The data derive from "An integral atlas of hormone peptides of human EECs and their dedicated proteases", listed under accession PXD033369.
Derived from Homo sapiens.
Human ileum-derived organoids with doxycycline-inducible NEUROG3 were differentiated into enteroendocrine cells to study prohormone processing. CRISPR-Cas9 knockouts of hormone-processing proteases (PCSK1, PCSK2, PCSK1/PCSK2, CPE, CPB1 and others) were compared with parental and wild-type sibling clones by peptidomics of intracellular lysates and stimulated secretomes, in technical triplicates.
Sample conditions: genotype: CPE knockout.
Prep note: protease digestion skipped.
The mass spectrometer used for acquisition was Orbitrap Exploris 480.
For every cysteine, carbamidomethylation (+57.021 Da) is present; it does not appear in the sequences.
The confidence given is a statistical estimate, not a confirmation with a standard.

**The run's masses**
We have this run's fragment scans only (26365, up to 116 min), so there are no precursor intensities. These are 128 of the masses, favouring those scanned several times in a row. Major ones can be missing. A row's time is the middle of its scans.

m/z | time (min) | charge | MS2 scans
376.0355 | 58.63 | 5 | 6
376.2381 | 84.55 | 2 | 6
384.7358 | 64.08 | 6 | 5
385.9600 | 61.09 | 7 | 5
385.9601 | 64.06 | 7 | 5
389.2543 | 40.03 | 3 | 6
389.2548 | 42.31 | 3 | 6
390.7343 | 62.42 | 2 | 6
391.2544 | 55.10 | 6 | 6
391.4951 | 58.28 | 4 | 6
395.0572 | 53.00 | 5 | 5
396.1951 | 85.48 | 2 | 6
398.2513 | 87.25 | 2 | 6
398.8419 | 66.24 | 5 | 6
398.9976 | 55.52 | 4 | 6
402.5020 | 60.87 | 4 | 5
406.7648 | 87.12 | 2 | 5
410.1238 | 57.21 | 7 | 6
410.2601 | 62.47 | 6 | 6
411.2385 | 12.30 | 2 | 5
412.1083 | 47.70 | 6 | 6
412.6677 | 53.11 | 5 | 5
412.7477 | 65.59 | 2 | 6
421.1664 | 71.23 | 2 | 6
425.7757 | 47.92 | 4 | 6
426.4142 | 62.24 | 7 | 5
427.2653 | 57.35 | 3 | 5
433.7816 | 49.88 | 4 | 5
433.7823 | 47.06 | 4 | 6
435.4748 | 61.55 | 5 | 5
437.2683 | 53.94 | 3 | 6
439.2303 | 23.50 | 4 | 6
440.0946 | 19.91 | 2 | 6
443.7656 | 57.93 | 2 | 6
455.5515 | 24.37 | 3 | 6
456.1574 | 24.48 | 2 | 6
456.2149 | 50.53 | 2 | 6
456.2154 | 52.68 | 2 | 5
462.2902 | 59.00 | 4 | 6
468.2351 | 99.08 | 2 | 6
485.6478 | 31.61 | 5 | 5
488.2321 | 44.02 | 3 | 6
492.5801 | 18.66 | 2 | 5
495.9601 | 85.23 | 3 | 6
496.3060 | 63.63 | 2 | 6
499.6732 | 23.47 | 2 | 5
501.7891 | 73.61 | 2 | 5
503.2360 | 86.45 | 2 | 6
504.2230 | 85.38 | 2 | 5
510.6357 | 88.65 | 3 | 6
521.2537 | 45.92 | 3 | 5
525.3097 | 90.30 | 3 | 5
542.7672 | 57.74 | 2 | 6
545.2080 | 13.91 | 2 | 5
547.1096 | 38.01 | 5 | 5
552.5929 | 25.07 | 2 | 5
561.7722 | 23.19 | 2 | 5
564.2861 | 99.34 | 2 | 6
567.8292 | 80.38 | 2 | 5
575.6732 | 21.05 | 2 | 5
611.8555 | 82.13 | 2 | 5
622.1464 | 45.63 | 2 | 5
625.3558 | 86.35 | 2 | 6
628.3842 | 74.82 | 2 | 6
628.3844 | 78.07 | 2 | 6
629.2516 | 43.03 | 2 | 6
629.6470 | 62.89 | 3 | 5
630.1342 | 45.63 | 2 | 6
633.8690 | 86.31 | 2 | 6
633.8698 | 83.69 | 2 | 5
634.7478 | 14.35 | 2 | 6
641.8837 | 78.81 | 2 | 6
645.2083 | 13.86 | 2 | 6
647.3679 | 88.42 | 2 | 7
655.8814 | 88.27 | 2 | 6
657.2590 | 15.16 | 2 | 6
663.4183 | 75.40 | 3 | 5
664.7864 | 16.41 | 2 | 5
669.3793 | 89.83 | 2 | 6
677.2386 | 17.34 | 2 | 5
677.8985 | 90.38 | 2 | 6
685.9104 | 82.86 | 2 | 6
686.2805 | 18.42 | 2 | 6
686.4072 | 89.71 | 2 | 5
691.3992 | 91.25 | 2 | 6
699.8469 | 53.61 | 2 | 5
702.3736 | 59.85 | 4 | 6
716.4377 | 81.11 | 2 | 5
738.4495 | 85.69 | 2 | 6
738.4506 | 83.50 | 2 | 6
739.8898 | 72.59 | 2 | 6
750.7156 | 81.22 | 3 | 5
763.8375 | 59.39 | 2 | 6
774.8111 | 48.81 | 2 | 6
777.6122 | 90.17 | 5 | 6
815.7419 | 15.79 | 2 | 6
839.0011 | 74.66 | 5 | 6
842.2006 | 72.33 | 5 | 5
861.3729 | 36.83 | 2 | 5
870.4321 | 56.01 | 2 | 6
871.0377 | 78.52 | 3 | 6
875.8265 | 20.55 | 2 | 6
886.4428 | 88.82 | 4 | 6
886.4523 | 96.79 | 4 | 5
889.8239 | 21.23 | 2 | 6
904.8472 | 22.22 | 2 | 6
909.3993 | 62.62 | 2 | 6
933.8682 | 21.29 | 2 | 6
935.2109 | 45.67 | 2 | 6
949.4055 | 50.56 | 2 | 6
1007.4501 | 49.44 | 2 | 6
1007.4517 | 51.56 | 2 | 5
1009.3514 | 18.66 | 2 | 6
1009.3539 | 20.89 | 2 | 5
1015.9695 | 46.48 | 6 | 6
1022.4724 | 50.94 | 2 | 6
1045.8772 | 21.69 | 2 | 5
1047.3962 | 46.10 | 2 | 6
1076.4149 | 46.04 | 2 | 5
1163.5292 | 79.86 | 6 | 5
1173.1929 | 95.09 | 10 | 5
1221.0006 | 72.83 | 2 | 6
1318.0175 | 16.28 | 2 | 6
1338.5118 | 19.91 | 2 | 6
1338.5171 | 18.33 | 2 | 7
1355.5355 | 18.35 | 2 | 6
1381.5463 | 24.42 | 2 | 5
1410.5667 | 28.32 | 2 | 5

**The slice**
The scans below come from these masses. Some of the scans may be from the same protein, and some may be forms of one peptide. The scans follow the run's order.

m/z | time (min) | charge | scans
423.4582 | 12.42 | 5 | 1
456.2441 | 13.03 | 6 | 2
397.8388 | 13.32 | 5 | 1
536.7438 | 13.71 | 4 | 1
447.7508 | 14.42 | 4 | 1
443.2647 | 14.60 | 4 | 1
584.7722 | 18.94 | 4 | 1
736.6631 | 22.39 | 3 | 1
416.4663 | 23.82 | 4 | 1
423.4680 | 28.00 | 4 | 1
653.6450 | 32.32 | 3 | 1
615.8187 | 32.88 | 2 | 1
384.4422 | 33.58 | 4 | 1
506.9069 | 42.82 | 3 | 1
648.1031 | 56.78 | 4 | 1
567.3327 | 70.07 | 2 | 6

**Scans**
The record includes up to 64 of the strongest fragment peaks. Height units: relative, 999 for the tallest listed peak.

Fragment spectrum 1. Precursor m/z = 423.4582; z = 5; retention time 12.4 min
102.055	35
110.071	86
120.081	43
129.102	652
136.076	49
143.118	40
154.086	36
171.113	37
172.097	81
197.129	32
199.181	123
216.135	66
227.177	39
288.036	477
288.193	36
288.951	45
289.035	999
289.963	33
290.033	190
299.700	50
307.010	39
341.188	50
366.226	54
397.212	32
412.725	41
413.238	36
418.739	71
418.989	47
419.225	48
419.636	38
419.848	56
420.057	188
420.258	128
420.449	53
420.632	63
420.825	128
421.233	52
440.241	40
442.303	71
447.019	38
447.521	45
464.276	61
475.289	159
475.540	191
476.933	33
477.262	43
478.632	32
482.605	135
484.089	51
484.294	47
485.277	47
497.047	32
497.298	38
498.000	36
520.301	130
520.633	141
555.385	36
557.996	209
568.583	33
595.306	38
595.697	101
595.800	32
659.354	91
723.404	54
Leading candidate: SKIIIIKKGHAKDSQRYK
Estimated confidence: fairly confident
Could also be: nothing close
Peaks accounted for: Imm-H (110.071); y1-18 (129.102); Imm-Y (136.076); b2 (216.135); y5^2 (341.188); y10^3 (397.212); precursor-17^5 (420.057); precursor-17^5 iso1 (420.258); b4 (442.303); y12^3 (482.605); y13^3 (520.301); y13^3 iso1 (520.633); b5 (555.385); y14^3 (557.996); y10^2 (595.306); y15^3 (595.697); y11^2 (659.354); y12^2 (723.404)

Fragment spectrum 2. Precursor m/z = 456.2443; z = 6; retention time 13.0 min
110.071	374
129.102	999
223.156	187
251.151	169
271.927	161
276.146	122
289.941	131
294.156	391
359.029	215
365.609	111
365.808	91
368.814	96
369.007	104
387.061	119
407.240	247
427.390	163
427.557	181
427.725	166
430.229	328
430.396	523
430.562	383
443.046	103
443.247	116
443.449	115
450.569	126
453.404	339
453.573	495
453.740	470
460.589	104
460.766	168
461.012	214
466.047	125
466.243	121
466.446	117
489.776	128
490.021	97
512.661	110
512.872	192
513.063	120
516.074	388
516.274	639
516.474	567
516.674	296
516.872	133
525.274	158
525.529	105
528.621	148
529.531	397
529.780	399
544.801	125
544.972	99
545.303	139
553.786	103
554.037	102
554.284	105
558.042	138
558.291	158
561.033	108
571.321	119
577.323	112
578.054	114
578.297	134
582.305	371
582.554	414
Leading candidate: GVHIPNCDKKGFYKKKQCRPSKG
Estimated confidence: fairly confident
Could also be: nothing close
Peaks accounted for: Imm-H (110.071); a2 (129.102); b3-18 (276.146); b3 (294.156); b4 (407.240); y21^6 (430.229); y21^6 iso1 (430.396); y21^6 iso2 (430.562); precursor-17^6 (453.404); precursor-17^6 iso1 (453.573); precursor-17^6 iso2 (453.740); y11^3 (460.589); y13^3 (528.621); y9^2 (544.801); y9^2 iso1 (545.303); y14^3 (571.321)

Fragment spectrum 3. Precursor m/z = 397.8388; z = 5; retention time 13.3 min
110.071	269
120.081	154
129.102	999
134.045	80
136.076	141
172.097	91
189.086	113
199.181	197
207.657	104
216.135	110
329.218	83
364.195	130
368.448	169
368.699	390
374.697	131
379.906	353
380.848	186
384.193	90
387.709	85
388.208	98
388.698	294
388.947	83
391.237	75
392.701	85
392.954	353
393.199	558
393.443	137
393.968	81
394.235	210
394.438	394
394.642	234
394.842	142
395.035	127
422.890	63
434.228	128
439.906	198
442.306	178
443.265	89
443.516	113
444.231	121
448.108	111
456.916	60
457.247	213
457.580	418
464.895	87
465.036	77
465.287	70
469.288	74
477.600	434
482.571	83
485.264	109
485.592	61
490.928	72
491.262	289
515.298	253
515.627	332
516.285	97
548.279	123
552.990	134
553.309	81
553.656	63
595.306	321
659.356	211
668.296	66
Compared with scan 1, the neutral mass is about 128.10 Da lighter. Shared peaks include that scan's b2 and b4. Moved by the same mass, divided by the ion's charge: that scan's y11^2 to 595.306 (y10^2 here), y12^2 to 659.356 (y11^2 here), y12^3 to 439.906 (y11^3 here), y13^3 to 477.600 (y12^3 here), y14^3 to 515.298 (y13^3 here).
Leading candidate: SKIIIIKKGHAKDSQRY
Estimated confidence: confident
Could also be: nothing close
Peaks accounted for: Imm-H (110.071); Imm-Y (136.076); b2 (216.135); b3 (329.218); precursor-18^5 (394.235); precursor-17^5 (394.438); precursor-17^5 iso1 (394.642); precursor-17^5 iso2 (394.842); y7^2 (434.228); y11^3 (439.906); b4 (442.306); y12^3 (477.600); y13^3 (515.298); y14^3 (552.990); y10^2 (595.306); y11^2 (659.356); y5 (668.296)

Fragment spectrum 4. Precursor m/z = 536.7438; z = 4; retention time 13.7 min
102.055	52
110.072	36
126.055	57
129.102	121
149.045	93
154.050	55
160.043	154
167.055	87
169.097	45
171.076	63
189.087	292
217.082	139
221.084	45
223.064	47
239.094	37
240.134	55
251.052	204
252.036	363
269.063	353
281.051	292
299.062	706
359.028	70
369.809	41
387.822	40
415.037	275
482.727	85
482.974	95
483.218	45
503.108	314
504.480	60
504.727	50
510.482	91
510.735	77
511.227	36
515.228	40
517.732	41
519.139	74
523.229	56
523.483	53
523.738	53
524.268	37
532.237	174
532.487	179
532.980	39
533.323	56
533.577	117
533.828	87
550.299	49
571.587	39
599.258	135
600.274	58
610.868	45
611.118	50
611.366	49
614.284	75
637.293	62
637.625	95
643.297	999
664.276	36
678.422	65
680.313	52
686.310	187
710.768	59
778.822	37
Leading candidate: SESKRETEYGPCRREME
Estimated confidence: fairly confident
Could also be: nothing close
Peaks accounted for: Imm-E (102.055); a2 (189.087); b2 (217.082); y15^4 (482.727); y15^4 iso1 (482.974); y8^2 (517.732); precursor-18^4 (532.237); precursor-17^4 (532.487); y13^3 (571.587); y9^2 (599.258); y14^3 (614.284); y15^3 (643.297); y16^3 (686.310); y12^2 (778.822)

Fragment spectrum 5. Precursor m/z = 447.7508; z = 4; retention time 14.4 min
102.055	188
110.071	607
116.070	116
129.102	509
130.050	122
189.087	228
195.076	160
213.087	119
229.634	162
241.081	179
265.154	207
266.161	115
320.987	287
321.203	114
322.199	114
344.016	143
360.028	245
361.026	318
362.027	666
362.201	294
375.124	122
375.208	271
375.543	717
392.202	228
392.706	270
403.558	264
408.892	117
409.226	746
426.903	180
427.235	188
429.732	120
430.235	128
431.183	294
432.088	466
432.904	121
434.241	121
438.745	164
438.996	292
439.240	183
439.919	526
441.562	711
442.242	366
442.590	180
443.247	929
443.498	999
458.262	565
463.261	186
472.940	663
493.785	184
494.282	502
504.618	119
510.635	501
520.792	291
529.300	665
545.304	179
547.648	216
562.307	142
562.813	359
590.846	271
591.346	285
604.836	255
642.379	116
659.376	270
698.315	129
Leading candidate: EEIVHHKKEIERLQ
Estimated confidence: fairly confident
Could also be: nothing close
Peaks accounted for: a1 (102.055); Imm-H (110.071); y1-17 (130.050); b2-18 (241.081); y10^3 (439.919); precursor-18^4 (443.247); precursor-17^4 (443.498); y7^2 (458.262); y11^3 (472.940); y12^3 (510.635); y4 (545.304); y9^2 (590.846); y9^2 iso1 (591.346); y10^2 (659.376)

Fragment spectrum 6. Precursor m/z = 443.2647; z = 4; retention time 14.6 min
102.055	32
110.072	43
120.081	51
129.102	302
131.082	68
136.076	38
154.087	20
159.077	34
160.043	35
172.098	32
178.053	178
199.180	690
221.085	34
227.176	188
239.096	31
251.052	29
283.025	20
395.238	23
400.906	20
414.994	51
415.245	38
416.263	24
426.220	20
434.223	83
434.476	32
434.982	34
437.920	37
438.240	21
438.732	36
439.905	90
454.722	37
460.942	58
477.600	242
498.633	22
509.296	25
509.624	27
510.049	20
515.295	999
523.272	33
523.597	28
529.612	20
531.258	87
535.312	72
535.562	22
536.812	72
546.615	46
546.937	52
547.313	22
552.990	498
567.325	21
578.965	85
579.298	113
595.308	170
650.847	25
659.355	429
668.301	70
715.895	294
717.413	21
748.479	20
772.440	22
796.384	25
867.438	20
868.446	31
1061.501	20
Against scan 3, the neutral mass is about 215.13 Da lighter. Recurring here: scan 3's y5, y7^2, y10^2, y11^2, y11^3, y12^3, y13^3 and y14^3. Moved by the same mass: scan 3's b4 to 227.176 (b2 here).
Leading candidate: IIIIKKGHAKDSQRY
Estimated confidence: confident
Could also be: nothing close
Peaks accounted for: Imm-H (110.072); Imm-Y (136.076); a2 (199.180); b2 (227.176); y14^4 (414.994); y14^4 iso1 (415.245); y7^2 (434.223); y11^3 (439.905); y12^3 (477.600); y13^3 (515.295); y9^2 (531.258); y14^3 (552.990); y10^2 (595.308); y11-17^2 (650.847); y11^2 (659.355); y5 (668.301); y12^2 (715.895); y13^2 (772.440); y7 (867.438)

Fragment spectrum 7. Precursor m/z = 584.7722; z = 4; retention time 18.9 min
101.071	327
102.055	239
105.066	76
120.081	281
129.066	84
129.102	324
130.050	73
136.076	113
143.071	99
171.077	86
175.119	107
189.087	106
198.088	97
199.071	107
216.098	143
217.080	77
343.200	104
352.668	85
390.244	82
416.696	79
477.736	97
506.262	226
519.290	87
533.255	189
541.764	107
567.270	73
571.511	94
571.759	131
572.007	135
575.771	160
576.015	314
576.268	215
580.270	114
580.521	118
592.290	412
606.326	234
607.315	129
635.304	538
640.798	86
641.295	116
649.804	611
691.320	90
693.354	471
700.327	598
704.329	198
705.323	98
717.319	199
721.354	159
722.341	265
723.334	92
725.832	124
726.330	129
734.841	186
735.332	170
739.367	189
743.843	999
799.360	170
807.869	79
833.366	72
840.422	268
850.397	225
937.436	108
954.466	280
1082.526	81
Leading candidate: KVDYESQSTDTQNFSSESKR
Estimated confidence: confident
Could also be: nothing close
Peaks accounted for: Imm-Q (101.071); Imm-E (102.055); Imm-F (120.081); Imm-Y (136.076); int(ST-18) (171.077); y1 (175.119); int(ST) (189.087); int(SQ-18) (198.088); int(ES-18) (199.071); int(SQ) (216.098); int(ES) (217.080); b3 (343.200); b6-18^2 (352.668); y3 (390.244); b7-18^2 (416.696); y8^2 (477.736); b4 (506.262); y4 (519.290); y9-17^2 (533.255); y9^2 (541.764); precursor-18^4 (580.270); precursor-17^4 (580.521); y10^2 (592.290); y5 (606.326); b5 (635.304); y11-18^2 (640.798); y11-17^2 (641.295); y11^2 (649.804); y12-18^2 (691.320); y6 (693.354); y12^2 (700.327); b6-18 (704.329); b6 (722.341); y13-18^2 (734.841); y13-17^2 (735.332); y13^2 (743.843); y14-17^2 (799.360); y14^2 (807.869); b7-17 (833.366); y7 (840.422); b7 (850.397); b8 (937.436); y8 (954.466); y9 (1082.526)

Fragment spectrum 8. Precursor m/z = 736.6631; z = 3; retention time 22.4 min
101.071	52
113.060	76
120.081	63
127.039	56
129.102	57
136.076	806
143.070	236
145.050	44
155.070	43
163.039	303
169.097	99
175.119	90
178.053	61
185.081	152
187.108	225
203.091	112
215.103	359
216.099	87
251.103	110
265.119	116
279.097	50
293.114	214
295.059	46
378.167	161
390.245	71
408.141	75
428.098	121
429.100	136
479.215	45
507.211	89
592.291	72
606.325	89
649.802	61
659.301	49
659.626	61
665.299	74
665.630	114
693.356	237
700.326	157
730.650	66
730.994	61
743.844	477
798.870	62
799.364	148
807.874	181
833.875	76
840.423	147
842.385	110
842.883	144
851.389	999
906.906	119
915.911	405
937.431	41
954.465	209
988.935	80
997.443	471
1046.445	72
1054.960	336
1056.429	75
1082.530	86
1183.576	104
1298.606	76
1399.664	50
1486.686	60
Compared with scan 7, the neutral mass is about 128.09 Da lighter. The peaks in common include scan 7's y7, y8, y9, y10^2, y11^2, y12^2, y13^2 and y14^2. Moved by the same mass: scan 7's b3 to 215.103 (b2 here), b4 to 378.167 (b3 here), b5 to 507.211 (b4 here).
Leading candidate: VDYESQSTDTQNFSSESKR
Estimated confidence: confident
Could also be: nothing close
Peaks accounted for: Imm-Q (101.071); Imm-F (120.081); Imm-Y (136.076); y1 (175.119); a2 (187.108); b2 (215.103); int(SQ) (216.099); int(DY-28) (251.103); int(YE-28) (265.119); int(DY) (279.097); int(YE) (293.114); b3 (378.167); y3 (390.245); int(DYE) (408.141); a4 (479.215); b4 (507.211); y10^2 (592.291); y5 (606.325); y11^2 (649.802); y17^3 (665.299); y17^3 iso1 (665.630); y6 (693.356); y12^2 (700.326); precursor-18^3 (730.650); precursor-17^3 (730.994); y13^2 (743.844); y14-18^2 (798.870); y14-17^2 (799.364); y14^2 (807.874); y7 (840.423); y15-18^2 (842.385); y15-17^2 (842.883); y15^2 (851.389); y16-18^2 (906.906); y16^2 (915.911); y8-17 (937.431); y8 (954.465); y17-17^2 (988.935); y17^2 (997.443); y18-17^2 (1046.445); y18^2 (1054.960); y9 (1082.530); y10 (1183.576); y11 (1298.606); y12 (1399.664); y13 (1486.686)

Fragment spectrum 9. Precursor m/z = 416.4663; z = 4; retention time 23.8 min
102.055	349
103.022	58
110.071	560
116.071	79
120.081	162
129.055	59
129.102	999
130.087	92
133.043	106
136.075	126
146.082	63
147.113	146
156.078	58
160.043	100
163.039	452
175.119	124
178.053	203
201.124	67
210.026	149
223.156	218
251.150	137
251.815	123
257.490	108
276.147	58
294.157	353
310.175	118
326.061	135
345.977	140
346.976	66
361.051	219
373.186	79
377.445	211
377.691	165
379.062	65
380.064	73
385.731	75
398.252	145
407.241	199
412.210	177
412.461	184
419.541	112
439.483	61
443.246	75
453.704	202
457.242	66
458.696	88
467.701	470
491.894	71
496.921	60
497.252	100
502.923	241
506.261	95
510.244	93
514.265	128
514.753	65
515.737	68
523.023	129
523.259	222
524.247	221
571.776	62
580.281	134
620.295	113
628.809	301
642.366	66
Leading candidate: GVHIPNCDKKGFYK
Estimated confidence: confident
Could also be: nothing close
Peaks accounted for: Imm-H (110.071); Imm-F (120.081); a2 (129.102); y1-17 (130.087); Imm-C(cam) (133.043); Imm-Y (136.075); y1 (147.113); int(HI-28) (223.156); int(HI) (251.150); y6^3 (257.490); b3-18 (276.147); b3 (294.157); y2 (310.175); y12^4 (377.445); y12^4 iso1 (377.691); y6^2 (385.731); b4 (407.241); precursor-17^4 (412.210); precursor-17^4 iso1 (412.461); y10^3 (419.541); y7^2 (443.246); y3 (457.242); y12^3 (502.923); y4 (514.265); y8-17^2 (514.753); y8^2 (523.259); y9-17^2 (571.776); y9^2 (580.281); y10-17^2 (620.295); y10^2 (628.809); y5 (642.366)

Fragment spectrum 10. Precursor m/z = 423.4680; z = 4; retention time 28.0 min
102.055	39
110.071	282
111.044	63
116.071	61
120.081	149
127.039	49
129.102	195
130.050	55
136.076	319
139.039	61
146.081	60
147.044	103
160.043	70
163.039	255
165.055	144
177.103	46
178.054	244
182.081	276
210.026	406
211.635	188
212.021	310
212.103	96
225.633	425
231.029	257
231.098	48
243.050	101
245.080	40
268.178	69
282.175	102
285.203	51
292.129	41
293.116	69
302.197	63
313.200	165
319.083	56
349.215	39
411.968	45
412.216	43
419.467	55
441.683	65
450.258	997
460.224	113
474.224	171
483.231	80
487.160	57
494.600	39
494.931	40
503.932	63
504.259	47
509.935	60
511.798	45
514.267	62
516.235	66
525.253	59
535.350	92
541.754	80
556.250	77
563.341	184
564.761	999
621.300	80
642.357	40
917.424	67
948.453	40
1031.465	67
Leading candidate: RGVHIPNCDKKGFY
Estimated confidence: confident
Could also be: nothing close
Peaks accounted for: Imm-H (110.071); Imm-F (120.081); Imm-Y (136.076); y1 (182.081); int(PN) (212.103); b4^2 (225.633); b5^2 (282.175); a3 (285.203); b3 (313.200); b4 (450.258); y11^3 (460.224); int(PNCD) (487.160); b13^3 (503.932); y4 (514.267); y8^2 (516.235); b9^2 (525.253); a5 (535.350); y9-17^2 (556.250); b5 (563.341); y9^2 (564.761); y10^2 (621.300); y5 (642.357); y7 (917.424); y8 (1031.465)

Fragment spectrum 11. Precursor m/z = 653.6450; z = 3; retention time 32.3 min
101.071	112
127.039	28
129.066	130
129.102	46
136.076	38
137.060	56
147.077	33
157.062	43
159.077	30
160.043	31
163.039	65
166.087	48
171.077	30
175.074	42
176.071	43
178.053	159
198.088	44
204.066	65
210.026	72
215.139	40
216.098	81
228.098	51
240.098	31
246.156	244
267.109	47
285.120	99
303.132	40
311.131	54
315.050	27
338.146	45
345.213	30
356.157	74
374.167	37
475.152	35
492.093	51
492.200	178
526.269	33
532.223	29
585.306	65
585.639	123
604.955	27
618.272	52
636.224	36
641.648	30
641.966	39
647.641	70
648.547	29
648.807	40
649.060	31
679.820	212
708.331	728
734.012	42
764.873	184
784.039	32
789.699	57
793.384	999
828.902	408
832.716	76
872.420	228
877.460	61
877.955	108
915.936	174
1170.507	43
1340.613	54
Leading candidate: GASSAGLGPVVRCEPCDAR
Estimated confidence: confident
Could also be: nothing close
Peaks accounted for: a2 (101.071); b2 (129.066); int(AS) (159.077); b3-18 (198.088); b3 (216.098); y2 (246.156); b4-18 (285.120); b4 (303.132); b5-18 (356.157); b5 (374.167); y8^2 (532.223); y5 (618.272); precursor-18^3 (647.641); y11^2 (679.820); y12^2 (708.331); y13^2 (764.873); y14^2 (793.384); y15^2 (828.902); y16^2 (872.420); y17^2 (915.936); y11-18 (1340.613)

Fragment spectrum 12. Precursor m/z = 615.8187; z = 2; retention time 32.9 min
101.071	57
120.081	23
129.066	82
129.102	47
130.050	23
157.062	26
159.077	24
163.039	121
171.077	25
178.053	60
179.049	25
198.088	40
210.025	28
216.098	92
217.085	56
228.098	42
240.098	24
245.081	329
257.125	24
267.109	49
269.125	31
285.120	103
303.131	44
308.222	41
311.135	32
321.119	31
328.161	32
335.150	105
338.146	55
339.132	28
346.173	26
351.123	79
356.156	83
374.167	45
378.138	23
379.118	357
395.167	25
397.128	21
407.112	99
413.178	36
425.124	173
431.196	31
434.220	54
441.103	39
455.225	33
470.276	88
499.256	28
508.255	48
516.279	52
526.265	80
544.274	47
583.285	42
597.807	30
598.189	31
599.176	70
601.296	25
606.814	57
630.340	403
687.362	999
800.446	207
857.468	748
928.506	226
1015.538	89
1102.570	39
Against scan 11, this peptide measures about 728.29 Da lighter. The peaks in common include scan 11's b2, b3, b4 and b5.
Leading candidate: GASSAGLGPVVRC
Estimated confidence: confident
Could also be: nothing close
Peaks accounted for: a2 (101.071); b2 (129.066); int(AS) (159.077); y1 (179.049); b3-18 (198.088); b3 (216.098); b4-18 (285.120); b4 (303.131); y2 (335.150); a5 (346.173); b5-18 (356.156); b5 (374.167); b6-18 (413.178); y3 (434.220); a7 (516.279); b7-18 (526.265); b7 (544.274); b8-18 (583.285); b8 (601.296); precursor-18^2 (606.814); y5 (630.340); y6 (687.362); y7 (800.446); y8 (857.468); y9 (928.506); y10 (1015.538); y11 (1102.570)

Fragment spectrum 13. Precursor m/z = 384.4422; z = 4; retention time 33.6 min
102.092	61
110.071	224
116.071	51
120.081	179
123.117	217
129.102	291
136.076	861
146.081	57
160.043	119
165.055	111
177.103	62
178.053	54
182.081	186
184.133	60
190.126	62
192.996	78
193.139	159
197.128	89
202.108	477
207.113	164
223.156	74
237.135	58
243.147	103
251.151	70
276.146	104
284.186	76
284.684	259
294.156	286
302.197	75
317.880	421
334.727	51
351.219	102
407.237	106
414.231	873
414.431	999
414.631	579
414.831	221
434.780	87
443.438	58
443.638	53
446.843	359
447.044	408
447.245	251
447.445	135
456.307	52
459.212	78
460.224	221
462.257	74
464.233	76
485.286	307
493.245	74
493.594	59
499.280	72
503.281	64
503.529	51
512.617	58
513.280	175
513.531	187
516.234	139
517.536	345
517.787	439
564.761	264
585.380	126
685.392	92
Compared with scan 9, this peptide measures about 128.10 Da lighter. Shared peaks include that scan's b3 and b4. Moved by the same mass, divided by the ion's charge: that scan's y2 to 182.081 (y1 here), y8^2 to 459.212 (y7^2 here), y9^2 to 516.234 (y8^2 here), y10^2 to 564.761 (y9^2 here), y12^3 to 460.224 (y11^3 here).
Leading candidate: GVHIPNCDKKGFY
Estimated confidence: confident
Could also be: nothing close
Peaks accounted for: Imm-H (110.071); Imm-F (120.081); a2 (129.102); Imm-Y (136.076); y1 (182.081); b3-18 (276.146); b3 (294.156); b4 (407.237); y7^2 (459.212); y11^3 (460.224); y12^3 (493.245); y8^2 (516.234); y9^2 (564.761)

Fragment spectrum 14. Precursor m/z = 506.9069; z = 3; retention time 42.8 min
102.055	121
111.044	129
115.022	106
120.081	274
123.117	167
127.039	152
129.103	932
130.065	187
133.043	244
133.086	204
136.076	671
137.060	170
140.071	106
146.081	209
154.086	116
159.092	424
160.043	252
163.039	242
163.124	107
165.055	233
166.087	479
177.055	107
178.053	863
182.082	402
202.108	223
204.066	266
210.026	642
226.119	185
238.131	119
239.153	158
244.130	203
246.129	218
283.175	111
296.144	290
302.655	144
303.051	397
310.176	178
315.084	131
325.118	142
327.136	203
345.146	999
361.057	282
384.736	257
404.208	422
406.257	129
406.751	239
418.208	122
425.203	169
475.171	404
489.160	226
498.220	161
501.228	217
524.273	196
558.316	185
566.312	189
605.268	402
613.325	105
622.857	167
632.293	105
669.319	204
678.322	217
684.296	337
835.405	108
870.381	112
Leading candidate: KRGFCWCVDKY
Estimated confidence: confident
Could also be: nothing close
Peaks accounted for: Imm-F (120.081); Imm-C(cam) (133.043); Imm-Y (136.076); Imm-W (159.092); y1 (182.082); y2 (310.176); b6^2 (418.208); y3 (425.203); b7^2 (498.220); precursor-17^3 (501.228); y4 (524.273); b9^2 (605.268); b5-17 (632.293); b10^2 (669.319); y5 (684.296); b6 (835.405); y6 (870.381)

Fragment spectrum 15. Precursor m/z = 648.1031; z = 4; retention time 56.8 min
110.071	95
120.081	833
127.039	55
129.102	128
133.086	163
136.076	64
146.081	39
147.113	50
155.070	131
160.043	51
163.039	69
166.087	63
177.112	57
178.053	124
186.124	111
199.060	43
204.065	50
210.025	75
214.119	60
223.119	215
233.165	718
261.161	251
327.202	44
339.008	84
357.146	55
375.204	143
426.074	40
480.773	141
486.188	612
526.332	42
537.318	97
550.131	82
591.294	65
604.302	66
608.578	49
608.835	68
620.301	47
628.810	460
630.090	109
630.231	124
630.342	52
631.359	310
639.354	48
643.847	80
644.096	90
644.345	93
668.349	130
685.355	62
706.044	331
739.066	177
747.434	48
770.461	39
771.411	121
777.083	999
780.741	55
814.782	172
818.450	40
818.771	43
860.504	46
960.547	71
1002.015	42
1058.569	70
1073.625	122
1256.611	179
Leading candidate: FLNVLSPRGVHIPNCDKKGFYK
Estimated confidence: fairly confident
Could also be: nothing close
Peaks accounted for: Imm-H (110.071); Imm-F (120.081); y1-18 (129.102); Imm-Y (136.076); y1 (147.113); int(KG) (186.124); int(NV) (214.119); a2 (233.165); b2 (261.161); int(LNV) (327.202); b3 (375.204); y10-17^2 (620.301); y10^2 (628.810); precursor-17^4 (643.847); precursor-17^4 iso1 (644.096); precursor-17^4 iso2 (644.345); y17^3 (668.349); y11^2 (685.355); y18^3 (706.044); y19^3 (739.066); y6 (770.461); y20^3 (777.083); y21^3 (814.782); y17^2 (1002.015); y18^2 (1058.569); y10 (1256.611)

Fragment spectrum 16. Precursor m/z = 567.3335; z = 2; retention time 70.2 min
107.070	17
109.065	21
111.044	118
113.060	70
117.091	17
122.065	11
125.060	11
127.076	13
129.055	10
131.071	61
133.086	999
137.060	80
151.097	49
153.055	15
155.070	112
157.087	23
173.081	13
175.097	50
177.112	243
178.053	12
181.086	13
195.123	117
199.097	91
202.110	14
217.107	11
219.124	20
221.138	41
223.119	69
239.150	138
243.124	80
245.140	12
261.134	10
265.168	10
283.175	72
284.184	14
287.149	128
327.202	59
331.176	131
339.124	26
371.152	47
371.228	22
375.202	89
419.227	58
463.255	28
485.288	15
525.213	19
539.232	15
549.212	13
Leading candidate: no peptide assigned

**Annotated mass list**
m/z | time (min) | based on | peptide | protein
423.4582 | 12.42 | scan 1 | SKIIIIKKGHAKDSQRYK | IGFBP3
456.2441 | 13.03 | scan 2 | GVHIPNCDKKGFYKKKQCRPSKG | IGFBP3
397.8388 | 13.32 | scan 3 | SKIIIIKKGHAKDSQRY | IGFBP3
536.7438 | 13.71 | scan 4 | SESKRETEYGPCRREME | IGFBP3
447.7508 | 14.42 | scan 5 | EEIVHHKKEIERLQ | ATP5IF1
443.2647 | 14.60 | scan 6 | IIIIKKGHAKDSQRY | IGFBP3
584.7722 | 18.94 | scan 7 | KVDYESQSTDTQNFSSESKR | IGFBP3
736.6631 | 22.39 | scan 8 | VDYESQSTDTQNFSSESKR | IGFBP3
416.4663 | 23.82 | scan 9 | GVHIPNCDKKGFYK | IGFBP3
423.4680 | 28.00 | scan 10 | RGVHIPNCDKKGFY | IGFBP3
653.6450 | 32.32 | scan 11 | GASSAGLGPVVRCEPCDAR | IGFBP3
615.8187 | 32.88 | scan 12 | GASSAGLGPVVRC | IGFBP3
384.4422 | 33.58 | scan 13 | GVHIPNCDKKGFY | IGFBP3
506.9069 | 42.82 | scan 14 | KRGFCWCVDKY | IGFBP3
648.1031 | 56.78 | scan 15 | FLNVLSPRGVHIPNCDKKGFYK | IGFBP3
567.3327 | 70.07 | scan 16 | unassigned | -

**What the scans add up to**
- Scans 1, 2, 3, 4, 6, 7, 8, 9, 10, 11, 12, 13, 14 and 15: 14 peptides of Insulin-like growth factor-binding protein 3 (IGFBP3, P17936). These scans cover residues 28-46, 170-218, 226-256 and 258-268 of its 291 residues.